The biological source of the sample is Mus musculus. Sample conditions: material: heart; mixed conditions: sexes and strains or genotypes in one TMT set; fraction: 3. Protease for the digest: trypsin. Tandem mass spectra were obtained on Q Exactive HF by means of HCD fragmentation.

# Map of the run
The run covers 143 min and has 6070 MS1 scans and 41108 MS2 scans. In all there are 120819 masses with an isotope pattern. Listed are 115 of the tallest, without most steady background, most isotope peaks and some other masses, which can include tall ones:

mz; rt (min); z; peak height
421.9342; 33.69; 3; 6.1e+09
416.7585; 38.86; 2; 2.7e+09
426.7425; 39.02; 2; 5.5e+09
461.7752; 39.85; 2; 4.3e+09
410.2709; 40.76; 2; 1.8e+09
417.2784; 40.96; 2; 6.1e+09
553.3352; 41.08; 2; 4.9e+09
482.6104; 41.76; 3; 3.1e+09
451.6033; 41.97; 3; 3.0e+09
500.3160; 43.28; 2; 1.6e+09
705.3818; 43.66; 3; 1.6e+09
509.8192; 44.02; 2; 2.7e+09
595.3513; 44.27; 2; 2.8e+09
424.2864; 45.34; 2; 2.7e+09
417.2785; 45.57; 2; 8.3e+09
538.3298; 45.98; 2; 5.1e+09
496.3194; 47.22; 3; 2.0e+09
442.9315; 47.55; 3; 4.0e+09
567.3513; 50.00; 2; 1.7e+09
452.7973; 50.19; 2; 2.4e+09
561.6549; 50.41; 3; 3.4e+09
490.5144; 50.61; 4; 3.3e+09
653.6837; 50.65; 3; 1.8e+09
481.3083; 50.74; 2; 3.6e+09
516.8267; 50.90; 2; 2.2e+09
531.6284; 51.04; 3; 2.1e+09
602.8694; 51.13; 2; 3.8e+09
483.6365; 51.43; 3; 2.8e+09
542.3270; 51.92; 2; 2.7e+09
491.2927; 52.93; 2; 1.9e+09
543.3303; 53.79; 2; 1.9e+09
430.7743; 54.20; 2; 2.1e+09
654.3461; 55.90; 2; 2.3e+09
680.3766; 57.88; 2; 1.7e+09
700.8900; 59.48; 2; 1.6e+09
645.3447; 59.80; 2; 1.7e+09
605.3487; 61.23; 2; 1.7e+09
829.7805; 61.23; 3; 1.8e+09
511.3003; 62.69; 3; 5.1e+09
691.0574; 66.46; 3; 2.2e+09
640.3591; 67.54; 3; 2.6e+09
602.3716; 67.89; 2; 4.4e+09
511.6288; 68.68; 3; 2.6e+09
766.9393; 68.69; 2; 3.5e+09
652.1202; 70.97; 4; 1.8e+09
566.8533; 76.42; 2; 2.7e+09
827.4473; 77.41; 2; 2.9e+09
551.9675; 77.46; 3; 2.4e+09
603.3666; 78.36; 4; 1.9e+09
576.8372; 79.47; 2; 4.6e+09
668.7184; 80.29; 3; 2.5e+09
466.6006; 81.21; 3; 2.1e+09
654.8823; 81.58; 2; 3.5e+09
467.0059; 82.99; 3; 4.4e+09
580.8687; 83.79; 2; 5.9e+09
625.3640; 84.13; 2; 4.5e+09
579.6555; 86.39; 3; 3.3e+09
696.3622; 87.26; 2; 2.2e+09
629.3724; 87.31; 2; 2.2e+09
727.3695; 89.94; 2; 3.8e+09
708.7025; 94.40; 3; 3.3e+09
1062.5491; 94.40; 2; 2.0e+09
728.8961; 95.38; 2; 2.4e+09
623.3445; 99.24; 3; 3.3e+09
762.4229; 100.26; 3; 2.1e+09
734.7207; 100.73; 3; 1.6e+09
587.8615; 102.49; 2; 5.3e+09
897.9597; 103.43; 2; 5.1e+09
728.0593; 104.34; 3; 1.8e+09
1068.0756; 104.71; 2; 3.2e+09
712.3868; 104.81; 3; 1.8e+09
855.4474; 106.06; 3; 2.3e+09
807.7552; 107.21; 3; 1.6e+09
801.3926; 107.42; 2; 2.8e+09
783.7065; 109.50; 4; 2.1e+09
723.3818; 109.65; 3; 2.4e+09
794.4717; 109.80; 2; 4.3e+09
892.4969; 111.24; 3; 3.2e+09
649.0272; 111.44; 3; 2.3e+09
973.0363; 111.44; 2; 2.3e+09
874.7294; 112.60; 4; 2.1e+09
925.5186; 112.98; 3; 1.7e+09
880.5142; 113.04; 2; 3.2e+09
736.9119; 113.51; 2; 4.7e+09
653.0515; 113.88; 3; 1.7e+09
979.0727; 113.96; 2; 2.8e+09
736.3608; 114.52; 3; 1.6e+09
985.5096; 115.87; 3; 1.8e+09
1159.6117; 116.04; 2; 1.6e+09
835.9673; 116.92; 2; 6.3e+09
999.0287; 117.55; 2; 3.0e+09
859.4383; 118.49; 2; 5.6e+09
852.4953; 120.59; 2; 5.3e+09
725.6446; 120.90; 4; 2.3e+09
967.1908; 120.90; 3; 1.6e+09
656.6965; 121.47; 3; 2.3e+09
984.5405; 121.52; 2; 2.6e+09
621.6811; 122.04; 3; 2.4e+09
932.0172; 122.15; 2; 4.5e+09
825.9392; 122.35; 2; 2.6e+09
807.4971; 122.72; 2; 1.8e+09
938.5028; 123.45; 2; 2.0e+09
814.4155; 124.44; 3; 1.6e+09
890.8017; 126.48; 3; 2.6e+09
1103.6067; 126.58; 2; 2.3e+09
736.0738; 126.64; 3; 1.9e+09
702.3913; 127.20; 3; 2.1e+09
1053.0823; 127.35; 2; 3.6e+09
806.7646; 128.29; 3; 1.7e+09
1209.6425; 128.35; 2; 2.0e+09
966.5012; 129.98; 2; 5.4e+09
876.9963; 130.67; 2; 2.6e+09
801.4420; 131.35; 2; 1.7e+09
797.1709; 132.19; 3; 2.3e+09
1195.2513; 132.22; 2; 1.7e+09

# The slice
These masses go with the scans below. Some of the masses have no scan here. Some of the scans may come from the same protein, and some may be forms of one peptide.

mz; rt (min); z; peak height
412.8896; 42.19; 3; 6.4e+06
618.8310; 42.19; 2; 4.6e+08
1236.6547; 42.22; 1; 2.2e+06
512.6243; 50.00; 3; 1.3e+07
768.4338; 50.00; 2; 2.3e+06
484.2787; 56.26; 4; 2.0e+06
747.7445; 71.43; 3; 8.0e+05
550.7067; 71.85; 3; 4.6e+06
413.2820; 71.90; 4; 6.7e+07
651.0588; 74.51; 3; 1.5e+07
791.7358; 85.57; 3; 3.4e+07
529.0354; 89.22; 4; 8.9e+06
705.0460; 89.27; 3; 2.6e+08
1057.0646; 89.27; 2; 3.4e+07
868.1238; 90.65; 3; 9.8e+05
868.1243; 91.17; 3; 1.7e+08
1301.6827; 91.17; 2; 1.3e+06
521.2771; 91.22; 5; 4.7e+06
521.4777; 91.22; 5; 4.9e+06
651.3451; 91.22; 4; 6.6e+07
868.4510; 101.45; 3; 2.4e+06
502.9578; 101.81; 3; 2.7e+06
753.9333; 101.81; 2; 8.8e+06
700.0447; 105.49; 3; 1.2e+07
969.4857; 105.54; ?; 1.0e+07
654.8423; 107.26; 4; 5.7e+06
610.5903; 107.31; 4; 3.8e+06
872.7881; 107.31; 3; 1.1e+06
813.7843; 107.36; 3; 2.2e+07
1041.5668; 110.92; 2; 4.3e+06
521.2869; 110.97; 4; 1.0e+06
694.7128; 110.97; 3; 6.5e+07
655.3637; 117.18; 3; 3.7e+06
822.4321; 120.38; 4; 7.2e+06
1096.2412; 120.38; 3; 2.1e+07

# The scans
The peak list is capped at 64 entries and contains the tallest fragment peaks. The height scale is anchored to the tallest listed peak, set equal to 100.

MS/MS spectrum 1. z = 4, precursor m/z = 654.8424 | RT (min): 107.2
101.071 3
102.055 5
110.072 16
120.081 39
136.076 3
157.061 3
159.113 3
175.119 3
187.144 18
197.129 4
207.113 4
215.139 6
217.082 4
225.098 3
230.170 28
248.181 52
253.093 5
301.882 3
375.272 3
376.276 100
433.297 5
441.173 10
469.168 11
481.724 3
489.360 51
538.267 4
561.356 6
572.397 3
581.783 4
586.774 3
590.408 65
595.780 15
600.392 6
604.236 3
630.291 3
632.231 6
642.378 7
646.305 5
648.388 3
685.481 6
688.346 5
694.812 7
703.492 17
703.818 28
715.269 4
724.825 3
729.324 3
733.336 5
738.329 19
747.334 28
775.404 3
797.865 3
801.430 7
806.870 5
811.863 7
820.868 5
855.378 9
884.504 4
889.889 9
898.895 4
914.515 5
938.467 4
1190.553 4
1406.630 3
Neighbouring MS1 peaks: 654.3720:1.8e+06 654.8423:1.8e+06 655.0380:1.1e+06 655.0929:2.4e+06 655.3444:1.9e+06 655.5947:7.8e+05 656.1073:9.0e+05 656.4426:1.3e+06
Call: (tmt)-TDDHYTVETDSFSSVLTIK(tmt)
Certainty: very strong
Not ruled out: n/a
From: Titin (Ttn, A2ASS6)
Ions assigned: 102.055 E immonium; 110.072 H immonium; 120.081 F immonium; 136.076 Y immonium; 187.144 LT-CO internal; 197.129 LT-H2O internal; 215.139 LT internal; 217.082 TD internal; 225.098 DH-CO internal; 230.170 tag ion; 253.093 DH internal; 376.276 y1; 481.724 b6++; 489.360 y2; 572.397 y3-H2O; 586.774 b8-H2O++; 590.408 y3; 595.780 b8++; 646.305 b9++; 685.481 y4-H2O; 694.812 b10-H2O++; 703.492 y4; 703.818 b10++; 738.329 b11-H2O++; 747.334 b11++; 811.863 b12-H2O++; 820.868 b12++; 855.378 b13-H2O++; 898.895 b14-H2O++; 1190.553 b8; 1406.630 b10

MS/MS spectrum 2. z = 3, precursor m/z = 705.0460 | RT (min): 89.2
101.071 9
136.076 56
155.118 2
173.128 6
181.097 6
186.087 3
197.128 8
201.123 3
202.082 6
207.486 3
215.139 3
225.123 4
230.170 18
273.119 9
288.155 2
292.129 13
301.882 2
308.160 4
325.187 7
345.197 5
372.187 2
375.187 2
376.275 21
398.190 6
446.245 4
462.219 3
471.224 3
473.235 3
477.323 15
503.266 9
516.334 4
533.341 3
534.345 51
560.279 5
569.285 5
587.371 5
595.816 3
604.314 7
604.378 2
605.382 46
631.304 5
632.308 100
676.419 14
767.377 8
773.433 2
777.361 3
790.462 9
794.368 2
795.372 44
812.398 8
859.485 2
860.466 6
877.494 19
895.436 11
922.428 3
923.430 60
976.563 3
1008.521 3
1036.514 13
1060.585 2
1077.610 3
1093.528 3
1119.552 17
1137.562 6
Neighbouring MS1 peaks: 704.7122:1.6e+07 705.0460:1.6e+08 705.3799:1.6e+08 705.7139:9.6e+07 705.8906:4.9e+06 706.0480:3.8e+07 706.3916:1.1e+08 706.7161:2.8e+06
Call: (tmt)-DTGEYQLTVSNAAGTK(tmt)
Certainty: very strong
Not ruled out: n/a
From: Titin (Ttn, A2ASS6)
Ions assigned: 101.071 Q immonium; 136.076 Y immonium; 173.128 TV-CO internal; 186.087 NA internal; 197.128 LT-H2O internal; 201.123 TV internal; 202.082 SN internal; 215.139 LT internal; 230.170 tag ion; 273.119 SNA internal; 288.155 TVS internal; 292.129 YQ internal; 345.197 b1; 372.187 VSNA internal; 376.275 y1; 446.245 b2; 477.323 y2; 503.266 b3; 516.334 y3-H2O; 534.345 y3; 587.371 y4-H2O; 604.314 a4; 605.382 y4; 632.308 b4; 676.419 y5; 767.377 a5; 773.433 y6-NH3; 777.361 b5-H2O; 790.462 y6; 795.372 b5; 859.485 y7-H2O; 860.466 y7-NH3; 877.494 y7; 895.436 a6; 923.430 b6; 976.563 y8; 1008.521 a7; 1036.514 b7; 1060.585 y9-NH3; 1077.610 y9; 1119.552 b8-H2O; 1137.562 b8

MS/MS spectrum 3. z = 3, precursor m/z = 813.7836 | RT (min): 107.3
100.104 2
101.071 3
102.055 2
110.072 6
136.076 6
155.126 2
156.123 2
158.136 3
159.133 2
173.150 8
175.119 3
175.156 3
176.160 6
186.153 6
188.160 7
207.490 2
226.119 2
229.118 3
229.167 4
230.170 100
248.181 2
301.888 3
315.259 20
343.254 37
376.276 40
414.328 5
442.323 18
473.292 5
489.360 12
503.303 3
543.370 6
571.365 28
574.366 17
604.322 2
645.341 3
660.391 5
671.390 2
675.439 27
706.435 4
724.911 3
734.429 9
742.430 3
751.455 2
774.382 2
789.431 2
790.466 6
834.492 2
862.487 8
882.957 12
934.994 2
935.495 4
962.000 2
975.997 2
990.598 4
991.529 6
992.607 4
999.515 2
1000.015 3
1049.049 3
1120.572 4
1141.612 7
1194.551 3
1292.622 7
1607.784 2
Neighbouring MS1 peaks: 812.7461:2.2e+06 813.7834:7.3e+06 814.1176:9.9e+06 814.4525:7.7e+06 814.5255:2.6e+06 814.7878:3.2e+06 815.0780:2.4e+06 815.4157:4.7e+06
Call: (tmt)-LVEYQEEGDK(tmt)DWIK(tmt)
Certainty: very strong
Not ruled out: n/a
From: Titin (Ttn, A2ASS6)
Ions assigned: 101.071 Q immonium; 102.055 E immonium; 136.076 Y immonium; 229.118 VE internal; 230.170 tag ion; 315.259 a1; 343.254 b1; 376.276 y1; 414.328 a2; 442.323 b2; 473.292 DK(tmt) internal; 489.360 y2; 543.370 a3; 571.365 b3; 574.366 y5++; 645.341 GDK(tmt)D internal; 660.391 y7++; 675.439 y3; 706.435 a4; 724.911 y8++; 734.429 b4; 789.431 y9++; 790.466 y4; 834.492 a5; 862.487 b5; 882.957 b11++; 934.994 y11++; 935.495 y11++ iso1; 975.997 b12++; 991.529 b6; 999.515 y12++; 1000.015 y12++ iso1; 1049.049 y13++; 1120.572 b7; 1292.622 b9

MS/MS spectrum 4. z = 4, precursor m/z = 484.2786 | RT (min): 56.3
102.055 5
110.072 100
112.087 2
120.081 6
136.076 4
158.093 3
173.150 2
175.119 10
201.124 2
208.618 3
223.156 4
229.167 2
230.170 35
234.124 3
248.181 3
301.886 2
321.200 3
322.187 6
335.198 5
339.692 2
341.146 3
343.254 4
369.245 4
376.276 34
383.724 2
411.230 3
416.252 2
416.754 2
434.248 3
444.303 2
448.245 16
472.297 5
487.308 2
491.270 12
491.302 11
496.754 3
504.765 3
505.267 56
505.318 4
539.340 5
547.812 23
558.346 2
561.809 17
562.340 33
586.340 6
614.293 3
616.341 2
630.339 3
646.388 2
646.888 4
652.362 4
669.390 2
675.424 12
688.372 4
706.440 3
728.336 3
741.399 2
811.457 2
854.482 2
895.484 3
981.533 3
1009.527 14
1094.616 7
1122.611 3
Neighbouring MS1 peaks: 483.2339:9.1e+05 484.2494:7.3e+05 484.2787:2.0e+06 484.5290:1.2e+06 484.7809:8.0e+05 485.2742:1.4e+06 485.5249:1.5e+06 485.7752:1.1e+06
Call: (tmt)-RPGEPENLHIADK(tmt)
Certainty: very strong
Not ruled out: n/a
From: Titin (Ttn, A2ASS6)
Ions assigned: 102.055 E immonium; 110.072 H immonium; 112.087 R-NH3 immonium; 230.170 tag ion; 322.187 HIA internal; 335.198 b4++; 341.146 PEN internal; 376.276 y1; 383.724 b5++; 448.245 b6++; 491.302 y2; 496.754 b7-NH3++; 505.267 b7++; 561.809 b8++; 562.340 y3; 630.339 b9++; 652.362 b4-NH3; 669.390 b4; 675.424 y4; 895.484 b6; 981.533 a7; 1009.527 b7; 1094.616 a8; 1122.611 b8

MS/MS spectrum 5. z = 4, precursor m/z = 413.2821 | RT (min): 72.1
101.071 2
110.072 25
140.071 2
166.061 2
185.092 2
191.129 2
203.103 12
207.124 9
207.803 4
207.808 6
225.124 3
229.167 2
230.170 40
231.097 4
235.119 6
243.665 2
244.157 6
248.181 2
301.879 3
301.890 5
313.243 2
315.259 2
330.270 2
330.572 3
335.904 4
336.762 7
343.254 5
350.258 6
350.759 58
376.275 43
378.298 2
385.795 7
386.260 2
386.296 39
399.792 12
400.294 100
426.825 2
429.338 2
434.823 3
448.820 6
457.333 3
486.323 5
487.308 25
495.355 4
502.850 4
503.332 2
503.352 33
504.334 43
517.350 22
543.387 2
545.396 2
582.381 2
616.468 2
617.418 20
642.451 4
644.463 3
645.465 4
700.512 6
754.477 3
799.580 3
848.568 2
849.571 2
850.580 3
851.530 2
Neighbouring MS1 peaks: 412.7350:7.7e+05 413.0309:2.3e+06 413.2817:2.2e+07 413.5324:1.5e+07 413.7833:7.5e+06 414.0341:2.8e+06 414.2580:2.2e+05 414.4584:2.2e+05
Call: (tmt)-LK(tmt)VPHLQK(tmt)
Certainty: very strong
Not ruled out: n/a
From: Titin (Ttn, A2ASS6)
Ions assigned: 101.071 Q immonium; 110.072 H immonium; 207.124 PH-CO internal; 230.170 tag ion; 235.119 PH internal; 244.157 y2-NH3++; 315.259 a1; 343.254 b1; 350.759 b2++; 376.275 y1; 400.294 b3++; 429.338 K(tmt)V-CO internal; 448.820 b4++; 457.333 K(tmt)V internal; 486.323 y2-H2O; 487.308 y2-NH3; 504.334 y2; 517.350 b5++; 617.418 y3; 700.512 b2; 754.477 y4; 799.580 b3; 851.530 y5

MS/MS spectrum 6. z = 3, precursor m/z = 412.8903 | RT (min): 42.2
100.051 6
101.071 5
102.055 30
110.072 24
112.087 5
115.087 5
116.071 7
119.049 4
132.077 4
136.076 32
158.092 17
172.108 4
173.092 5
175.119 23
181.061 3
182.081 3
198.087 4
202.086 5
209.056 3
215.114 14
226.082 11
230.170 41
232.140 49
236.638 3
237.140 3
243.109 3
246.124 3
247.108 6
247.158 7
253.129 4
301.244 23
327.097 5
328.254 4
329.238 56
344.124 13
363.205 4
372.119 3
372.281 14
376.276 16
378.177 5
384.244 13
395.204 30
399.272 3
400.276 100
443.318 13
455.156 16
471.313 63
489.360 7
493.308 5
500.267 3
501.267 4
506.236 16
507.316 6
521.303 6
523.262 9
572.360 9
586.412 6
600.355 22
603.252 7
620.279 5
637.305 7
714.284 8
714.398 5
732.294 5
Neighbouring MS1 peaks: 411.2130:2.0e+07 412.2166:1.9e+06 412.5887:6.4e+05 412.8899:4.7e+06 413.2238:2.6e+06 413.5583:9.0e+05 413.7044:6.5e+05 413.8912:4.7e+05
Call: (tmt)-VAAENQYGR
Certainty: very strong
Not ruled out: n/a
From: Titin (Ttn, A2ASS6)
Ions assigned: 101.071 Q immonium; 102.055 E immonium; 112.087 R-NH3 immonium; 136.076 Y immonium; 158.092 y1-NH3; 175.119 y1; 215.114 y2-NH3; 230.170 tag ion; 232.140 y2; 243.109 NQ internal; 301.244 a1; 329.238 b1; 372.281 a2; 378.177 y3-NH3; 395.204 y3; 400.276 b2; 443.318 a3; 471.313 b3; 506.236 y4-NH3; 523.262 y4; 572.360 a4; 600.355 b4; 620.279 y5-NH3; 637.305 y5; 714.398 b5

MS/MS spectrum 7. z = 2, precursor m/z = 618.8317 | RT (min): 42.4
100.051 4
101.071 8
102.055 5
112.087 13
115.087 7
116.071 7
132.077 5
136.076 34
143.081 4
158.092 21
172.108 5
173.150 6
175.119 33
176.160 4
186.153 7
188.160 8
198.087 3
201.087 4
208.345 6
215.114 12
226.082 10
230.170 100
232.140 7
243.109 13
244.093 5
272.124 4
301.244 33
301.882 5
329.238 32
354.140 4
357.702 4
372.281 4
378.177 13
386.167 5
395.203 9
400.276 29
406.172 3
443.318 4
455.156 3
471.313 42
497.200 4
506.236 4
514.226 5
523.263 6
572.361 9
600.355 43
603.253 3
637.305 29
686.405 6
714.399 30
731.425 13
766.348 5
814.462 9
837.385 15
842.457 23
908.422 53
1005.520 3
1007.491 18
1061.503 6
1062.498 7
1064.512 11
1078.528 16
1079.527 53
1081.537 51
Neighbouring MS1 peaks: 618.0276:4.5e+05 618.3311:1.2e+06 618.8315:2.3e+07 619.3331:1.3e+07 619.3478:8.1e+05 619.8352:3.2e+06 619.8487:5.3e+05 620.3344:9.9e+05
The same neutral mass as scan 6, at another charge and at about the same time. Recurring here: that scan's b3, b4, b5, y1, y2, y3, y4 and y5.
Call: (tmt)-VAAENQYGR
Certainty: very strong
Not ruled out: n/a
From: Titin (Ttn, A2ASS6)
Ions assigned: 101.071 Q immonium; 102.055 E immonium; 112.087 R-NH3 immonium; 115.087 AA-CO internal; 136.076 Y immonium; 143.081 AA internal; 158.092 y1-NH3; 175.119 y1; 201.087 AE internal; 215.114 y2-NH3; 226.082 EN-H2O internal; 230.170 tag ion; 232.140 y2; 243.109 NQ internal; 244.093 EN internal; 272.124 AAE internal; 301.244 a1; 329.238 b1; 372.281 a2; 378.177 y3-NH3; 386.167 AAEN internal; 395.203 y3; 400.276 b2; 406.172 NQY internal; 443.318 a3; 471.313 b3; 506.236 y4-NH3; 523.263 y4; 572.361 a4; 600.355 b4; 637.305 y5; 686.405 a5; 714.399 b5; 766.348 y6; 814.462 a6; 837.385 y7; 842.457 b6; 908.422 y8; 1005.520 b7

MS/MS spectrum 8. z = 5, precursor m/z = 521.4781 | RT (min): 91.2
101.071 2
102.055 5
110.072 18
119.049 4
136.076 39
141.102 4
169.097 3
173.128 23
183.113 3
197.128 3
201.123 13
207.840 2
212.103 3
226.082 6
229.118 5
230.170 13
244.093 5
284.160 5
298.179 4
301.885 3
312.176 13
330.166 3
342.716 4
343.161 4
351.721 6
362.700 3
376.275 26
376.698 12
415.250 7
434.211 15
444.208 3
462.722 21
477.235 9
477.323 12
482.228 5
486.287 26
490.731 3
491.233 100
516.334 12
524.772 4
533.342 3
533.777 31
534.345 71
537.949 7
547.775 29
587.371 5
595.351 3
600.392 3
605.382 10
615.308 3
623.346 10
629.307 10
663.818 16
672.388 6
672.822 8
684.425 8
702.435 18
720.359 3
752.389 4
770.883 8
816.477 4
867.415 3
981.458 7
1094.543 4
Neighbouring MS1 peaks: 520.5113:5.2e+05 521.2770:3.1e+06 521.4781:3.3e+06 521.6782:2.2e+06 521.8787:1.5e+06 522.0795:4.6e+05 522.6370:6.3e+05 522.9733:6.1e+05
Call: (tmt)-NAAHEDGGIYSLTVENPAGTK(tmt) as its M+1 isotope
Certainty: very strong
Not ruled out: n/a
From: Titin (Ttn, A2ASS6)
Ions assigned: 102.055 E immonium; 110.072 H immonium; 136.076 Y immonium; 141.102 PA-CO internal; 169.097 PA internal; 173.128 SL-CO internal; 183.113 SL-H2O internal; 201.123 SL internal; 212.103 NP internal; 226.082 EN-H2O internal; 229.118 VE internal; 230.170 tag ion; 244.093 EN internal; 312.176 b4++; 330.166 TVE internal; 342.716 y5-H2O++; 343.161 VEN internal; 351.721 y5++; 376.275 y1; 376.698 b5++; 415.250 b2; 434.211 b6++; 444.208 TVEN internal; 462.722 b7++; 477.323 y2; 482.228 b8-H2O++; 486.287 b3; 491.233 b8++; 516.334 y3-H2O; 534.345 y3; 547.775 b9++; 587.371 y4-H2O; 595.351 a4; 605.382 y4; 623.346 b4; 629.307 b10++; 663.818 b11-H2O++; 672.822 b11++; 684.425 y5-H2O; 702.435 y5; 720.359 b12-H2O++; 752.389 b5; 770.883 b13-H2O++; 816.477 y6; 867.415 b6; 981.458 b8; 1094.543 b9

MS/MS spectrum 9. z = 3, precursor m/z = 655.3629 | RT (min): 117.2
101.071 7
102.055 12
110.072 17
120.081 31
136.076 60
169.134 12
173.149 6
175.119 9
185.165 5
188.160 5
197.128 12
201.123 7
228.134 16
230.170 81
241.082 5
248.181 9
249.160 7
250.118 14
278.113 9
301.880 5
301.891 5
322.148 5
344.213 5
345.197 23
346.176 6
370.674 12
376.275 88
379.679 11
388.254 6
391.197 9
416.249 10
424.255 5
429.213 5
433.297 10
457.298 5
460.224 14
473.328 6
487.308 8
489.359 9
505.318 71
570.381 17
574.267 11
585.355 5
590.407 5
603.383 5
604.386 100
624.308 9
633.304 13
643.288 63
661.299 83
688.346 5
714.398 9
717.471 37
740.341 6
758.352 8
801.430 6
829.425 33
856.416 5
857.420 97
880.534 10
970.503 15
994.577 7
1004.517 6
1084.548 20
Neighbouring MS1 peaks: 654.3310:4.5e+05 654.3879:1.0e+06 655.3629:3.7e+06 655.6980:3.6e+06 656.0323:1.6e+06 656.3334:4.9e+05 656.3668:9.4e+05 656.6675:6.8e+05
Call: (tmt)-DDGGSPVINYIVEK(tmt)
Certainty: very strong
Not ruled out: n/a
From: Titin (Ttn, A2ASS6)
Ions assigned: 102.055 E immonium; 136.076 Y immonium; 169.134 PV-CO internal; 197.128 PV internal; 228.134 IN internal; 230.170 tag ion; 250.118 NY-CO internal; 278.113 NY internal; 345.197 b1; 376.275 y1; 391.197 INY internal; 424.255 PVIN internal; 460.224 b2; 487.308 y2-H2O; 505.318 y2; 574.267 b4; 604.386 y3; 633.304 a5; 643.288 b5-H2O; 661.299 b5; 717.471 y4; 740.341 b6-H2O; 758.352 b6; 829.425 a7; 857.420 b7; 880.534 y5; 970.503 b8; 994.577 y6; 1084.548 b9

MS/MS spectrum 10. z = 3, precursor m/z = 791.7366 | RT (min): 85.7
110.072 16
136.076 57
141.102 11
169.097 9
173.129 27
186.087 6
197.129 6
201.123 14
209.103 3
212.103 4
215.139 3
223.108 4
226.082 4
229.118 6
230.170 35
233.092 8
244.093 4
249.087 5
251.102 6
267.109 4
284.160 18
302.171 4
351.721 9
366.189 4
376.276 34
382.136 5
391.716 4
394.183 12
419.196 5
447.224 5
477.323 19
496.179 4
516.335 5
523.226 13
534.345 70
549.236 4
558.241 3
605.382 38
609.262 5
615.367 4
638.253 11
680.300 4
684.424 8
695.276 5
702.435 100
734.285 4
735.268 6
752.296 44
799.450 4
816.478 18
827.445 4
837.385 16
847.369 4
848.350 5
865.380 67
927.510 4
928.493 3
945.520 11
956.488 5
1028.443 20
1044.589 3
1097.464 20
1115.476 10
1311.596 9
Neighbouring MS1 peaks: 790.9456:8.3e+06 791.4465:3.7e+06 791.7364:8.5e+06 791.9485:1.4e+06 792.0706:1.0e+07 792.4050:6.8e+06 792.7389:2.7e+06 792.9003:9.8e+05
Call: NAAHEDGGIYSLTVENPAGTK(tmt)
Certainty: very strong
Not ruled out: n/a
From: Titin (Ttn, A2ASS6)
Ions assigned: 110.072 H immonium; 136.076 Y immonium; 141.102 PA-CO internal; 169.097 PA internal; 173.129 SL-CO internal; 186.087 b2; 197.129 LT-H2O internal; 201.123 SL internal; 209.103 AH internal; 212.103 NP internal; 215.139 LT internal; 223.108 YS-CO internal; 226.082 EN-H2O internal; 229.118 VE internal; 230.170 tag ion; 233.092 YS-H2O internal; 244.093 EN internal; 251.102 YS internal; 267.109 HE internal; 284.160 SLT-H2O internal; 302.171 SLT internal; 351.721 y5++; 366.189 a4; 376.276 y1; 382.136 HED internal; 394.183 b4; 477.323 y2; 516.335 y3-H2O; 523.226 b5; 534.345 y3; 549.236 b11-H2O++; 558.241 b11++; 605.382 y4; 638.253 b6; 684.424 y5-H2O; 695.276 b7; 702.435 y5; 734.285 b8-H2O; 735.268 b8-NH3; 752.296 b8; 799.450 y6-NH3; 816.478 y6; 837.385 a9; 847.369 b9-H2O; 848.350 b9-NH3; 865.380 b9; 927.510 y7-H2O; 928.493 y7-NH3; 945.520 y7; 1028.443 b10; 1044.589 y8; 1097.464 b11-H2O; 1115.476 b11; 1311.596 b13-H2O

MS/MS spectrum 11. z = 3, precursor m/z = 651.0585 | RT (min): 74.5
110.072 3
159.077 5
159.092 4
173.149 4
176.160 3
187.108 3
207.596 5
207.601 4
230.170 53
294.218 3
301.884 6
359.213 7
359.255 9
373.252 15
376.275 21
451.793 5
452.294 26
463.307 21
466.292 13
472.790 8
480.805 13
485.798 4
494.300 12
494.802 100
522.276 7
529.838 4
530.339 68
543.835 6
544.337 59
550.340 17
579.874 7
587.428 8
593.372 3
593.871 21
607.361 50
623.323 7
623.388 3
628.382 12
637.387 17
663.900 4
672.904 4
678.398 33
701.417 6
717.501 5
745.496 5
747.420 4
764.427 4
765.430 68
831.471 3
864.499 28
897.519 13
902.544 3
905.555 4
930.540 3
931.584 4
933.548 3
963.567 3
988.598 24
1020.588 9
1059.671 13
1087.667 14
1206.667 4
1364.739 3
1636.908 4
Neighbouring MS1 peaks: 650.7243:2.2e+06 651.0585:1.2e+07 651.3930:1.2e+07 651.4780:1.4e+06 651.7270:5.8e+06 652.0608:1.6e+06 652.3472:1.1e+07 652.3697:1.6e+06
Call: (tmt)-K(tmt)GTWGVVSAGSSK(tmt)
Certainty: very strong
Not ruled out: n/a
From: Titin (Ttn, A2ASS6)
Ions assigned: 159.077 GT internal; 159.092 W immonium; 187.108 VS internal; 230.170 tag ion; 294.218 b1++; 373.252 b3++; 376.275 y1; 463.307 y2; 466.292 b4++; 485.798 b5-H2O++; 494.802 b5++; 544.337 b6++; 550.340 y3; 587.428 b1; 593.871 b7++; 607.361 y4; 628.382 b8-H2O++; 637.387 b8++; 663.900 b9-H2O++; 672.904 b9++; 678.398 y5; 701.417 b10++; 717.501 a3; 745.496 b3; 747.420 y6-H2O; 765.430 y6; 864.499 y7; 931.584 b4; 963.567 y8; 988.598 b5; 1020.588 y9; 1059.671 a6; 1087.667 b6; 1206.667 y10; 1364.739 y12

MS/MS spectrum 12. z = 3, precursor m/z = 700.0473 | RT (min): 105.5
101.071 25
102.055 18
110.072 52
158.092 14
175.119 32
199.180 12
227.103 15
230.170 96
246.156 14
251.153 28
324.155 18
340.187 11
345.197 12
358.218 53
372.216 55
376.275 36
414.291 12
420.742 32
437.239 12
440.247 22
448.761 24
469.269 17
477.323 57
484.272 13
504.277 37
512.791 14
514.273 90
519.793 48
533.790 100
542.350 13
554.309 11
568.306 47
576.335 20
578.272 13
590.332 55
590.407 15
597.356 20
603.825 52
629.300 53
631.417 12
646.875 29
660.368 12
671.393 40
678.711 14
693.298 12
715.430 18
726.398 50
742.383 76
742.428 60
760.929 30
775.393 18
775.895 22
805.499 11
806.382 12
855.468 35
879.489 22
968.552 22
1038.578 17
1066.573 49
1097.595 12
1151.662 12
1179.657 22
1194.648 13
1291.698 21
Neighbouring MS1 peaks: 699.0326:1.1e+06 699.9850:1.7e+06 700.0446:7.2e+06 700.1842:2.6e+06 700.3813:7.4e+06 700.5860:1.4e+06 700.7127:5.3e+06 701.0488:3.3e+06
Call: (tmt)-DRLEPPELILDANM(ox)AR
Certainty: very strong
Not ruled out: n/a
From: Titin (Ttn, A2ASS6)
Ions assigned: 102.055 E immonium; 158.092 y1-NH3; 175.119 y1; 230.170 tag ion; 246.156 y2; 251.153 b2++; 324.155 EPP internal; 340.187 LEP internal; 345.197 b1; 372.216 b4++; 420.742 b5++; 437.239 LEPP internal; 469.269 b6++; 484.272 b2-NH3; 514.273 y5-CH4SO; 533.790 b7++; 578.272 y5; 590.332 b8++; 597.356 b3-NH3; 629.300 y6-CH4SO; 646.875 b9++; 678.711 precursor-CH4SO+++; 693.298 y6; 726.398 b4-NH3; 742.383 y7-CH4SO; 760.929 b11++; 806.382 y7; 855.468 y8-CH4SO; 968.552 y9-CH4SO; 1038.578 a7; 1066.573 b7; 1097.595 y10-CH4SO; 1151.662 a8; 1179.657 b8; 1194.648 y11-CH4SO; 1291.698 y12-CH4SO

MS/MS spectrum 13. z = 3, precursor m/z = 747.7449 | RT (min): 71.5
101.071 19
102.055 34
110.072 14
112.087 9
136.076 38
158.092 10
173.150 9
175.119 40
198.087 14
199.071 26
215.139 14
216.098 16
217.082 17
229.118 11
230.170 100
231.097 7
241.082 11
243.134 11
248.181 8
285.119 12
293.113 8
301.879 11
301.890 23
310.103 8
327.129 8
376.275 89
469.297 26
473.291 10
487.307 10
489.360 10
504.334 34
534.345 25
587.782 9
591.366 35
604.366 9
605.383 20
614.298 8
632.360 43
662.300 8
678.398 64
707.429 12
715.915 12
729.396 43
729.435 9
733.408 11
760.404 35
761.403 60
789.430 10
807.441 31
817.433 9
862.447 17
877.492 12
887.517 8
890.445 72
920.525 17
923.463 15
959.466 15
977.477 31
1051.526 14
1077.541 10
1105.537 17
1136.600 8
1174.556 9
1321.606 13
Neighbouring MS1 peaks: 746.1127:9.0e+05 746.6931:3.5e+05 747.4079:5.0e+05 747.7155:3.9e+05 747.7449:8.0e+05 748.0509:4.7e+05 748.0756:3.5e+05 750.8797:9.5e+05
Compared with scan 2, this peptide measures about 128.10 Da heavier. Shared peaks include scan 2's y1, y3, y4 and y7. Shifted by that mass: that scan's b1 to 473.291 (b2 here), b4 to 760.404 (b5 here), b5 to 923.463 (b6 here), b6 to 1051.526 (b7 here).
Call: K(tmt)DTGEYQLTVSNAAGTK(tmt)
Certainty: strong
Not ruled out: n/a
From: Titin (Ttn, A2ASS6)
Ions assigned: 101.071 Q immonium; 102.055 E immonium; 136.076 Y immonium; 230.170 tag ion; 376.275 y1; 473.291 b2; 534.345 y3; 605.383 y4; 760.404 b5; 877.492 y7; 923.463 b6; 1051.526 b7

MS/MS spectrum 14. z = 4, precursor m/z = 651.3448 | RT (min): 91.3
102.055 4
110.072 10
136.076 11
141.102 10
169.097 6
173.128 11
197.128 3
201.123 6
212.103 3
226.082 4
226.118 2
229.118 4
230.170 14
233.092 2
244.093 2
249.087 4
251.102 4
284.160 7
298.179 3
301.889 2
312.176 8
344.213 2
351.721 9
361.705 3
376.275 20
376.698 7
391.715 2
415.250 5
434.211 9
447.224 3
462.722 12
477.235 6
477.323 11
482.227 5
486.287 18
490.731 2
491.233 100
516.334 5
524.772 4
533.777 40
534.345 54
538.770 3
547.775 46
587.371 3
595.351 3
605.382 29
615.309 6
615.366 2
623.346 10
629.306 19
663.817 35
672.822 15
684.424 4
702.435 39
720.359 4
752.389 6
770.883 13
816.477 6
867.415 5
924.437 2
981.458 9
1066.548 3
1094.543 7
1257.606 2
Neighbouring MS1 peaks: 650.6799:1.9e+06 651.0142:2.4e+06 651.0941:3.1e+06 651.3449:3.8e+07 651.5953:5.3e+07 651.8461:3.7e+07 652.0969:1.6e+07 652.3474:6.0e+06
Relative to scan 10, this peptide measures about 229.16 Da heavier. Recurring here: that scan's y1, y2, y3, y4, y5, y5++ and y6. Shifted by that mass: scan 10's b2 to 415.250, b4 to 623.346, b5 to 752.389, b6 to 867.415, b7 to 924.437.
Call: (tmt)-NAAHEDGGIYSLTVENPAGTK(tmt)
Certainty: very strong
Not ruled out: n/a
From: Titin (Ttn, A2ASS6)
Ions assigned: 102.055 E immonium; 110.072 H immonium; 136.076 Y immonium; 141.102 PA-CO internal; 169.097 PA internal; 173.128 SL-CO internal; 201.123 SL internal; 212.103 NP internal; 226.082 EN-H2O internal; 226.118 PAG internal; 229.118 VE internal; 230.170 tag ion; 233.092 YS-H2O internal; 244.093 EN internal; 251.102 YS internal; 312.176 b4++; 344.213 b1; 351.721 y5++; 376.275 y1; 376.698 b5++; 415.250 b2; 434.211 b6++; 462.722 b7++; 477.323 y2; 482.227 b8-H2O++; 486.287 b3; 491.233 b8++; 516.334 y3-H2O; 534.345 y3; 538.770 b9-H2O++; 547.775 b9++; 587.371 y4-H2O; 595.351 a4; 605.382 y4; 623.346 b4; 629.306 b10++; 663.817 b11-H2O++; 672.822 b11++; 684.424 y5-H2O; 702.435 y5; 720.359 b12-H2O++; 752.389 b5; 770.883 b13-H2O++; 816.477 y6; 867.415 b6; 924.437 b7; 981.458 b8; 1066.548 a9; 1094.543 b9; 1257.606 b10

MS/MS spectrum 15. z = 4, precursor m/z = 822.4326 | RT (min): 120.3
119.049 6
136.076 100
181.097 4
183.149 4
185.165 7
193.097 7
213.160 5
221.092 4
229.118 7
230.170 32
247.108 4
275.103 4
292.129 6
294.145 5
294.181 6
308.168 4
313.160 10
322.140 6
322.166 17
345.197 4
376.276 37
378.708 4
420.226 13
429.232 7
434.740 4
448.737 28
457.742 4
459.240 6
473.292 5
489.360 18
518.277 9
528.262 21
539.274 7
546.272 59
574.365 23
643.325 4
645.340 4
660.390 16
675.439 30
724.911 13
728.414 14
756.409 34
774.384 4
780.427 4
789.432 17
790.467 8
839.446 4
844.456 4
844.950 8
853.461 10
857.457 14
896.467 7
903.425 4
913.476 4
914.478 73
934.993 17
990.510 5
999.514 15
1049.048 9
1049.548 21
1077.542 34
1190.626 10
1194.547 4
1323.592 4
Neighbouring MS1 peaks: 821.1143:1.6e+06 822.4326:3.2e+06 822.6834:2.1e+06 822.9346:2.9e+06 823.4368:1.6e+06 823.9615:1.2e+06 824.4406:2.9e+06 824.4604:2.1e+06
Against scan 3, this peptide measures about 847.37 Da heavier. Shared peaks include scan 3's y4, y5++, y7++, y8++, y9++, y11++, y12++ and y13++. Shifted by that mass: that scan's b1 to 1190.626 (b10 here).
Call: (tmt)-DGGSPITGYLVEYQEEGDK(tmt)DWIK(tmt)
Certainty: very strong
Not ruled out: n/a
From: Titin (Ttn, A2ASS6)
Ions assigned: 136.076 Y immonium; 185.165 LV-CO internal; 193.097 GY-CO internal; 213.160 LV internal; 221.092 GY internal; 229.118 VE internal; 230.170 tag ion; 292.129 YQ internal; 322.140 TGY internal; 345.197 b1; 376.276 y1; 459.240 b3; 473.292 DK(tmt) internal; 489.360 y2; 518.277 a4; 528.262 b4-H2O; 546.272 b4; 574.365 y5++; 643.325 b5; 645.340 GDK(tmt)D internal; 660.390 y7++; 675.439 y3; 724.911 y8++; 728.414 a6; 756.409 b6; 780.427 y9-H2O++; 789.432 y9++; 790.467 y4; 839.446 b7-H2O; 844.950 y10-NH3++; 853.461 y10++; 857.457 b7; 896.467 b8-H2O; 914.478 b8; 934.993 y11++; 990.510 y12-H2O++; 999.514 y12++; 1049.048 y13++; 1049.548 a9; 1077.542 b9; 1190.626 b10

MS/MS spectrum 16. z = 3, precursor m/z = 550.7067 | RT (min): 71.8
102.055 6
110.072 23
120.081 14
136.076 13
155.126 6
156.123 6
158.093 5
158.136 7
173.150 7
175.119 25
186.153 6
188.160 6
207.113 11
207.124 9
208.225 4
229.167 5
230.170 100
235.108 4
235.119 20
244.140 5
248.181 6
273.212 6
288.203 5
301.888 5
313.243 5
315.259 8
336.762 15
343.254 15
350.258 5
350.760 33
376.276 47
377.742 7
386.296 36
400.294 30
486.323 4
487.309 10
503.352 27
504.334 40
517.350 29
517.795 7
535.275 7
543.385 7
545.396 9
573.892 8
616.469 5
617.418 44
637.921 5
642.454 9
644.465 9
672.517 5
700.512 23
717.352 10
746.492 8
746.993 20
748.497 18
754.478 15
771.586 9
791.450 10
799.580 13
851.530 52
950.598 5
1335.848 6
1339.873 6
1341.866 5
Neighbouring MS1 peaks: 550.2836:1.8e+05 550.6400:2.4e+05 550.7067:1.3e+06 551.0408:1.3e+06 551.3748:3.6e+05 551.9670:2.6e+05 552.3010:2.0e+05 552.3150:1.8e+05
Same neutral mass as scan 5, at another charge and at about the same time. Recurring here: that scan's b3, b3++, b5++, y1, y2, y3, y4 and y5.
Call: (tmt)-LK(tmt)VPHLQK(tmt)
Certainty: very strong
Not ruled out: n/a
From: Titin (Ttn, A2ASS6)
Ions assigned: 110.072 H immonium; 207.124 PH-CO internal; 230.170 tag ion; 235.119 PH internal; 315.259 a1; 343.254 b1; 350.760 b2++; 376.276 y1; 377.742 y4++; 400.294 b3++; 486.323 y2-H2O; 487.309 y2-NH3; 504.334 y2; 517.350 b5++; 573.892 b6++; 617.418 y3; 637.921 b7++; 672.517 a2; 700.512 b2; 754.478 y4; 771.586 a3; 799.580 b3; 851.530 y5; 950.598 y6

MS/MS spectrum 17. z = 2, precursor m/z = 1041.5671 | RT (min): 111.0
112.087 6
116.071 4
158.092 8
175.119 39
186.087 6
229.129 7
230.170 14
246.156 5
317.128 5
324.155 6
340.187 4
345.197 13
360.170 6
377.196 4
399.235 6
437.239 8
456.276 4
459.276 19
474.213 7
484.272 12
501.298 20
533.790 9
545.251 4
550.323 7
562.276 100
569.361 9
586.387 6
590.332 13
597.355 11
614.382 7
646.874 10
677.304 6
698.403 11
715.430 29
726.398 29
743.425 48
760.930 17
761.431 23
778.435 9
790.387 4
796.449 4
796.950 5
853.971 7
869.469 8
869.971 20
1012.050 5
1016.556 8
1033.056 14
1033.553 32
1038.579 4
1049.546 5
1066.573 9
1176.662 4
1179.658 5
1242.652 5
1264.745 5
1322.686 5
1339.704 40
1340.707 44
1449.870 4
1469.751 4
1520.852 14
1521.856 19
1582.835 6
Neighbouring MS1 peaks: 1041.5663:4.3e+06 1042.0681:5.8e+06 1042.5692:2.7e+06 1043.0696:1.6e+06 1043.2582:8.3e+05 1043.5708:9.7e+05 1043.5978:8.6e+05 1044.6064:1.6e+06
Relative to scan 12, the neutral mass is about 16.00 Da lighter. Shared peaks include scan 12's b1, b7, b8, b8++, b9++, b11++, y1 and y2. Shifted by that mass: that scan's y5 to 562.276, y6 to 677.304, y7 to 790.387.
Call: (tmt)-DRLEPPELILDANMAR
Certainty: very strong
Not ruled out: n/a
From: Titin (Ttn, A2ASS6)
Ions assigned: 112.087 R-NH3 immonium; 158.092 y1-NH3; 175.119 y1; 186.087 AN internal; 229.129 y2-NH3; 230.170 tag ion; 246.156 y2; 317.128 ANM internal; 324.155 EPP internal; 340.187 LEP internal; 345.197 b1; 360.170 y3-NH3; 377.196 y3; 399.235 RLE internal; 437.239 LEPP internal; 474.213 y4-NH3; 484.272 b2-NH3; 501.298 b2; 545.251 y5-NH3; 550.323 PPELI internal; 562.276 y5; 586.387 a3; 590.332 b8++; 597.355 b3-NH3; 614.382 b3; 646.874 b9++; 677.304 y6; 715.430 a4; 726.398 b4-NH3; 743.425 b4; 760.930 b11++; 761.431 b11++ iso1; 790.387 y7; 796.449 b12++; 796.950 b12++ iso1; 869.469 y15++; 1016.556 y9; 1033.056 precursor-NH3++; 1033.553 precursor-NH3++ iso1; 1038.579 a7; 1049.546 b7-NH3; 1066.573 b7; 1179.658 b8; 1242.652 y11; 1322.686 y12-NH3; 1339.704 y12; 1340.707 y12 iso1; 1520.852 b11; 1521.856 b11 iso1

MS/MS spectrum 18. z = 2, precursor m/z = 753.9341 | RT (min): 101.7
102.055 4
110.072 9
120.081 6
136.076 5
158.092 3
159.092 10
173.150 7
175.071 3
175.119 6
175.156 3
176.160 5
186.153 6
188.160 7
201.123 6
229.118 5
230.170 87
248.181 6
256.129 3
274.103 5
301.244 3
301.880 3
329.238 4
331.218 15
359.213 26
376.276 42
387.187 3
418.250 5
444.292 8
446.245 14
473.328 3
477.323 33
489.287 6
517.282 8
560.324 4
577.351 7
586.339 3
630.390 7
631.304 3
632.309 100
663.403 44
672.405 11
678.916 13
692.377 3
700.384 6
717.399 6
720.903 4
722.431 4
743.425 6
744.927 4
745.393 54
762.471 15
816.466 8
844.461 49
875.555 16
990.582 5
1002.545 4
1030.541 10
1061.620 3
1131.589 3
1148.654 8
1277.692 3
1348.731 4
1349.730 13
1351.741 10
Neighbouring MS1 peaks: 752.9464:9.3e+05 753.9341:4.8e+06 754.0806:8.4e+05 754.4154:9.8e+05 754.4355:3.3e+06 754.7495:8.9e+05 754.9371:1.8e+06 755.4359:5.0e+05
Call: (tmt)-ESADLVWTK(tmt)
Certainty: very strong
Not ruled out: n/a
From: Titin (Ttn, A2ASS6)
Ions assigned: 102.055 E immonium; 159.092 W immonium; 201.123 DL-CO internal; 229.118 DL internal; 230.170 tag ion; 274.103 SAD internal; 331.218 a1; 359.213 b1; 376.276 y1; 387.187 SADL internal; 418.250 a2; 446.245 b2; 477.323 y2; 489.287 a3; 517.282 b3; 632.309 b4; 663.403 y3; 717.399 a5; 744.927 precursor-H2O++; 745.393 b5; 762.471 y4; 816.466 a6; 844.461 b6; 875.555 y5; 990.582 y6; 1002.545 a7; 1030.541 b7; 1061.620 y7; 1131.589 b8; 1148.654 y8

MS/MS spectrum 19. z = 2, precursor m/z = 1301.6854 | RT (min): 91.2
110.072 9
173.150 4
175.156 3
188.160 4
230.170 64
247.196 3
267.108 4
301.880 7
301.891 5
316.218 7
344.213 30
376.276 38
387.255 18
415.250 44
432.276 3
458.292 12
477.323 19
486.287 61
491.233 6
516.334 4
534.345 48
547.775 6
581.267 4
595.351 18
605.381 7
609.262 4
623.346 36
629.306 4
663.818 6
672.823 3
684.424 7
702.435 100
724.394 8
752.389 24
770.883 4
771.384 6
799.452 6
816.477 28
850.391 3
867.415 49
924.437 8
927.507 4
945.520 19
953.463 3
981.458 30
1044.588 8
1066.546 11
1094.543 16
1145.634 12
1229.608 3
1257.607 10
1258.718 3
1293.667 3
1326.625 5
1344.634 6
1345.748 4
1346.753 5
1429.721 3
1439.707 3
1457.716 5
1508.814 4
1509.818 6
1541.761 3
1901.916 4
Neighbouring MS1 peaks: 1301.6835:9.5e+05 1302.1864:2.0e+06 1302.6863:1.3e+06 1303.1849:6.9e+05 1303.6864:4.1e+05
Same neutral mass as scan 14, at another charge and at about the same time. Recurring here: that scan's b10++, b11++, y1, y2, y3, y4, y5 and y6.
Call: (tmt)-NAAHEDGGIYSLTVENPAGTK(tmt)
Certainty: very strong
Not ruled out: n/a
From: Titin (Ttn, A2ASS6)
Ions assigned: 110.072 H immonium; 230.170 tag ion; 267.108 HE internal; 316.218 a1; 344.213 b1; 376.276 y1; 387.255 a2; 415.250 b2; 458.292 a3; 477.323 y2; 486.287 b3; 516.334 y3-H2O; 534.345 y3; 595.351 a4; 605.381 y4; 623.346 b4; 629.306 b10++; 663.818 b11-H2O++; 672.823 b11++; 684.424 y5-H2O; 702.435 y5; 724.394 a5; 752.389 b5; 770.883 b13-H2O++; 771.384 b13-H2O++ iso1; 799.452 y6-NH3; 816.477 y6; 850.391 b6-NH3; 867.415 b6; 924.437 b7; 927.507 y7-H2O; 945.520 y7; 953.463 a8; 981.458 b8; 1044.588 y8; 1066.546 a9; 1094.543 b9; 1145.634 y9; 1229.608 a10; 1257.607 b10; 1258.718 y10; 1326.625 b11-H2O; 1344.634 b11; 1345.748 y11; 1346.753 y11 iso1; 1429.721 a12; 1439.707 b12-H2O; 1457.716 b12; 1508.814 y12; 1509.818 y12 iso1

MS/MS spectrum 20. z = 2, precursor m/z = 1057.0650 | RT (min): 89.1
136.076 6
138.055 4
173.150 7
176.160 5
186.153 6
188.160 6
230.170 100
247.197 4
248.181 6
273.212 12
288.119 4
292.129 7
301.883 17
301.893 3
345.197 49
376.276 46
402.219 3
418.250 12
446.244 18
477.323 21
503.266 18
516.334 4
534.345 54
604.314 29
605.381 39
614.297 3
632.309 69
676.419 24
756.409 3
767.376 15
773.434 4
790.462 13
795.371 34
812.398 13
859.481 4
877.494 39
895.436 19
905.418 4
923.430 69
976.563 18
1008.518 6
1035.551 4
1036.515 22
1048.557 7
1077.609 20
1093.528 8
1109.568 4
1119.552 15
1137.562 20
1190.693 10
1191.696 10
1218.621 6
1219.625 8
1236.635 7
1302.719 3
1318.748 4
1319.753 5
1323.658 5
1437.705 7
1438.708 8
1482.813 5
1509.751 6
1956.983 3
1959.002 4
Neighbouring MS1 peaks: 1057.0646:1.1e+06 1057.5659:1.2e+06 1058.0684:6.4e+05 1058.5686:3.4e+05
Same neutral mass as scan 2, in a different charge state and at about the same time. Recurring here: scan 2's y2, y3, y4, y5, y6, y7, y8 and y9.
Call: (tmt)-DTGEYQLTVSNAAGTK(tmt)
Certainty: very strong
Not ruled out: n/a
From: Titin (Ttn, A2ASS6)
Ions assigned: 136.076 Y immonium; 230.170 tag ion; 288.119 TGE internal; 292.129 YQ internal; 345.197 b1; 376.276 y1; 418.250 a2; 446.244 b2; 477.323 y2; 503.266 b3; 516.334 y3-H2O; 534.345 y3; 604.314 a4; 605.381 y4; 614.297 b4-H2O; 632.309 b4; 676.419 y5; 767.376 a5; 773.434 y6-NH3; 790.462 y6; 795.371 b5; 859.481 y7-H2O; 877.494 y7; 895.436 a6; 905.418 b6-H2O; 923.430 b6; 976.563 y8; 1008.518 a7; 1036.515 b7; 1048.557 precursor-NH3++; 1077.609 y9; 1109.568 a8; 1119.552 b8-H2O; 1137.562 b8; 1190.693 y10; 1191.696 y10 iso1; 1218.621 b9-H2O; 1219.625 b9-H2O iso1; 1236.635 b9; 1318.748 y11; 1319.753 y11 iso1; 1323.658 b10; 1437.705 b11; 1438.708 b11 iso1

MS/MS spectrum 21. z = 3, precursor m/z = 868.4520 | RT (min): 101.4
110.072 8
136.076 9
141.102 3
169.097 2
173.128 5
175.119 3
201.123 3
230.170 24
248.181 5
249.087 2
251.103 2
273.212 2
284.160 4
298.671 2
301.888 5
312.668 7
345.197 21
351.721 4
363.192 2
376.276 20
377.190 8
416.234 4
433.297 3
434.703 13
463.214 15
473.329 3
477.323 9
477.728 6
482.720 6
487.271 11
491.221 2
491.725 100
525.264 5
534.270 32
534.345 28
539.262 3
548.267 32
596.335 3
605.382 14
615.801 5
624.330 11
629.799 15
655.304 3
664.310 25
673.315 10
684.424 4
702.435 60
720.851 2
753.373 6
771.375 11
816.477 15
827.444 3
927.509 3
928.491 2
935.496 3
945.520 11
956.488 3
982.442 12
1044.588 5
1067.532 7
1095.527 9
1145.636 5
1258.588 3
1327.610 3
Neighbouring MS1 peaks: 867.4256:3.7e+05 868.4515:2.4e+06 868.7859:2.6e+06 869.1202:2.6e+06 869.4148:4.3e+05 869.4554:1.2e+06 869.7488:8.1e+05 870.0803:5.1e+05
Relative to scan 19, this peptide measures about 0.98 Da heavier. Recurring here: scan 19's y2, y3, y4, y5, y6, y7, y8 and y9. Shifted by that mass: scan 19's b1 to 345.197, b2 to 416.234, b3 to 487.271, b4 to 624.330, b5 to 753.373.
Call: (tmt)-N(deam)AAHEDGGIYSLTVENPAGTK(tmt)
Certainty: very strong
Not ruled out: n/a
From: Titin (Ttn, A2ASS6)
Ions assigned: 110.072 H immonium; 136.076 Y immonium; 141.102 PA-CO internal; 169.097 PA internal; 173.128 SL-CO internal; 201.123 SL internal; 230.170 tag ion; 251.103 YS internal; 312.668 b4++; 345.197 b1; 351.721 y5++; 376.276 y1; 377.190 b5++; 416.234 b2; 434.703 b6++; 463.214 b7++; 477.323 y2; 482.720 b8-H2O++; 487.271 b3; 491.725 b8++; 534.345 y3; 539.262 b9-H2O++; 548.267 b9++; 596.335 a4; 605.382 y4; 624.330 b4; 629.799 b10++; 664.310 b11-H2O++; 673.315 b11++; 684.424 y5-H2O; 702.435 y5; 720.851 b12-H2O++; 753.373 b5; 771.375 b13-H2O++; 816.477 y6; 927.509 y7-H2O; 928.491 y7-NH3; 945.520 y7; 982.442 b8; 1044.588 y8; 1067.532 a9; 1095.527 b9; 1145.636 y9; 1258.588 b10; 1327.610 b11-H2O

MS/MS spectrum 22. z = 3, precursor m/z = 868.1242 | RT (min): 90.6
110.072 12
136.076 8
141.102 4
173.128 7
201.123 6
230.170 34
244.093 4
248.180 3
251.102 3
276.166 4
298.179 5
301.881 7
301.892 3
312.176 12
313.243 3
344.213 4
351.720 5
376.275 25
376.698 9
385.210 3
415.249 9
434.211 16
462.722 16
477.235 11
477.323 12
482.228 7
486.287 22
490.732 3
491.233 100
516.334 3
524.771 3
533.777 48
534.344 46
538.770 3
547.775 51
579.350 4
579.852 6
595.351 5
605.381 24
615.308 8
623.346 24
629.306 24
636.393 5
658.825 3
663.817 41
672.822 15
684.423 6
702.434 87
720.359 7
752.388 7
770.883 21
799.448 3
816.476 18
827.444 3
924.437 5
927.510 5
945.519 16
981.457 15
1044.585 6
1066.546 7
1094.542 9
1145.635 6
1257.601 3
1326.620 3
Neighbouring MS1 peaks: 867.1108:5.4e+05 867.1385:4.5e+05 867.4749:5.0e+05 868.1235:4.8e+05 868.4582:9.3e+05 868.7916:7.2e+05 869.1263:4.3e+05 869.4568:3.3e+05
The same neutral mass as scan 14, in a different charge state. The peaks in common include scan 14's b11++, y1, y2, y3, y4, y5, y5++ and y6.
Call: (tmt)-NAAHEDGGIYSLTVENPAGTK(tmt)
Certainty: very strong
Not ruled out: n/a
From: Titin (Ttn, A2ASS6)
Ions assigned: 110.072 H immonium; 136.076 Y immonium; 173.128 SL-CO internal; 201.123 SL internal; 230.170 tag ion; 244.093 EN internal; 251.102 YS internal; 312.176 b4++; 344.213 b1; 351.720 y5++; 376.275 y1; 376.698 b5++; 415.249 b2; 434.211 b6++; 462.722 b7++; 477.323 y2; 482.228 b8-H2O++; 486.287 b3; 491.233 b8++; 516.334 y3-H2O; 534.344 y3; 538.770 b9-H2O++; 547.775 b9++; 595.351 a4; 605.381 y4; 623.346 b4; 629.306 b10++; 663.817 b11-H2O++; 672.822 b11++; 684.423 y5-H2O; 702.434 y5; 720.359 b12-H2O++; 752.388 b5; 770.883 b13-H2O++; 799.448 y6-NH3; 816.476 y6; 924.437 b7; 927.510 y7-H2O; 945.519 y7; 981.457 b8; 1044.585 y8; 1066.546 a9; 1094.542 b9; 1145.635 y9; 1257.601 b10; 1326.620 b11-H2O

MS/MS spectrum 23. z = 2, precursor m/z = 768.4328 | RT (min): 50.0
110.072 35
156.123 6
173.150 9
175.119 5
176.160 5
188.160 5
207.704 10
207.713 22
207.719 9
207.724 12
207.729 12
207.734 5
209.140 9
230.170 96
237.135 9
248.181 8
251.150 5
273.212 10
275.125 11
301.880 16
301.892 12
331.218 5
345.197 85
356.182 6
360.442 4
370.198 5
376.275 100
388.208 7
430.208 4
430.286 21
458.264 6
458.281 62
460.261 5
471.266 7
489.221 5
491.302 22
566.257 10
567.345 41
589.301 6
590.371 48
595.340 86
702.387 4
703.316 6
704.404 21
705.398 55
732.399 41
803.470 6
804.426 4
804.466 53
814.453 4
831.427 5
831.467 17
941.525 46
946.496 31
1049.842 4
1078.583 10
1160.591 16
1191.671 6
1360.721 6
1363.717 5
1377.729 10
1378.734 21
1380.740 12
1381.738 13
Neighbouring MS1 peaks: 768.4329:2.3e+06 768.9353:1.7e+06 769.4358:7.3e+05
Call: (tmt)-DLHHVDVDK(tmt)
Certainty: very strong
Not ruled out: n/a
From: Titin (Ttn, A2ASS6)
Ions assigned: 110.072 H immonium; 209.140 HV-CO internal; 230.170 tag ion; 237.135 HV internal; 251.150 LH internal; 275.125 HH internal; 345.197 b1; 376.275 y1; 388.208 LHH internal; 430.286 a2; 458.281 b2; 471.266 y6++; 489.221 HHVD internal; 491.302 y2; 567.345 a3; 590.371 y3; 595.340 b3; 704.404 a4; 705.398 y4; 732.399 b4; 803.470 a5; 804.466 y5; 831.467 b5; 941.525 y6; 946.496 b6; 1078.583 y7; 1160.591 b8; 1191.671 y8

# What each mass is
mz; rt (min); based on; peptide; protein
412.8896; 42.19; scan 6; (tmt)-VAAENQYGR; Ttn
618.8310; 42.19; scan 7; (tmt)-VAAENQYGR; Ttn
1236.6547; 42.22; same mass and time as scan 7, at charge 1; (tmt)-VAAENQYGR; Ttn
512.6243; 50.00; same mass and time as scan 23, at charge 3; (tmt)-DLHHVDVDK(tmt); Ttn
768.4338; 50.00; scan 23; (tmt)-DLHHVDVDK(tmt); Ttn
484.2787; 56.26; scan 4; (tmt)-RPGEPENLHIADK(tmt); Ttn
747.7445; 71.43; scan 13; K(tmt)DTGEYQLTVSNAAGTK(tmt); Ttn
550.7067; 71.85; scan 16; (tmt)-LK(tmt)VPHLQK(tmt); Ttn
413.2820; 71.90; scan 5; (tmt)-LK(tmt)VPHLQK(tmt); Ttn
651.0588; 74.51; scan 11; (tmt)-K(tmt)GTWGVVSAGSSK(tmt); Ttn
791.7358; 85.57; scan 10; NAAHEDGGIYSLTVENPAGTK(tmt); Ttn
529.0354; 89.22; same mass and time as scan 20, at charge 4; (tmt)-DTGEYQLTVSNAAGTK(tmt); Ttn
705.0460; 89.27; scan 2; (tmt)-DTGEYQLTVSNAAGTK(tmt); Ttn
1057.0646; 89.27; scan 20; (tmt)-DTGEYQLTVSNAAGTK(tmt); Ttn
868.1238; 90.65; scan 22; (tmt)-NAAHEDGGIYSLTVENPAGTK(tmt); Ttn
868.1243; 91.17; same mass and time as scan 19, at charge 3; (tmt)-NAAHEDGGIYSLTVENPAGTK(tmt); Ttn
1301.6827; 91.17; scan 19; (tmt)-NAAHEDGGIYSLTVENPAGTK(tmt); Ttn
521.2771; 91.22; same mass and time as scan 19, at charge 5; (tmt)-NAAHEDGGIYSLTVENPAGTK(tmt); Ttn
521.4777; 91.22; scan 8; (tmt)-NAAHEDGGIYSLTVENPAGTK(tmt) as its M+1 isotope; Ttn
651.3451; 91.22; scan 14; (tmt)-NAAHEDGGIYSLTVENPAGTK(tmt); Ttn
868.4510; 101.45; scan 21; (tmt)-N(deam)AAHEDGGIYSLTVENPAGTK(tmt); Ttn
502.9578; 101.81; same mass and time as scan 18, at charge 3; (tmt)-ESADLVWTK(tmt); Ttn
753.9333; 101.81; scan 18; (tmt)-ESADLVWTK(tmt); Ttn
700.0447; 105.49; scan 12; (tmt)-DRLEPPELILDANM(ox)AR; Ttn
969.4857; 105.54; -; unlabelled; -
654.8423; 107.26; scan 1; (tmt)-TDDHYTVETDSFSSVLTIK(tmt); Ttn
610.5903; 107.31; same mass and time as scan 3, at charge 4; (tmt)-LVEYQEEGDK(tmt)DWIK(tmt); Ttn
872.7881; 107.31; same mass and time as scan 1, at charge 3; (tmt)-TDDHYTVETDSFSSVLTIK(tmt); Ttn
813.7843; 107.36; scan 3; (tmt)-LVEYQEEGDK(tmt)DWIK(tmt); Ttn
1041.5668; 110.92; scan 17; (tmt)-DRLEPPELILDANMAR; Ttn
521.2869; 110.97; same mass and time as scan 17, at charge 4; (tmt)-DRLEPPELILDANMAR; Ttn
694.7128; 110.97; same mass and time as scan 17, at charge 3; (tmt)-DRLEPPELILDANMAR; Ttn
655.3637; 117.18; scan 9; (tmt)-DDGGSPVINYIVEK(tmt); Ttn
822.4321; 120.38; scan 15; (tmt)-DGGSPITGYLVEYQEEGDK(tmt)DWIK(tmt); Ttn
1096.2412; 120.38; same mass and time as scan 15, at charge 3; (tmt)-DGGSPITGYLVEYQEEGDK(tmt)DWIK(tmt); Ttn

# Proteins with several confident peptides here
- Scans 1, 2, 3, 4, 5, 6, 7, 8, 9, 10, 11, 12, 13, 14, 15, 16, 17, 18, 19, 20, 21, 22 and 23: 14 peptides of Titin (Ttn, A2ASS6). These scans cover residues 19000-19015, 19067-19087, 19172-19180, 19204-19212, 19225-19247, 19342-19360, 19365-19381, 19419-19432, 19437-19449, 19452-19459, 19607-19615 and 19889-19901 of its 35213 residues.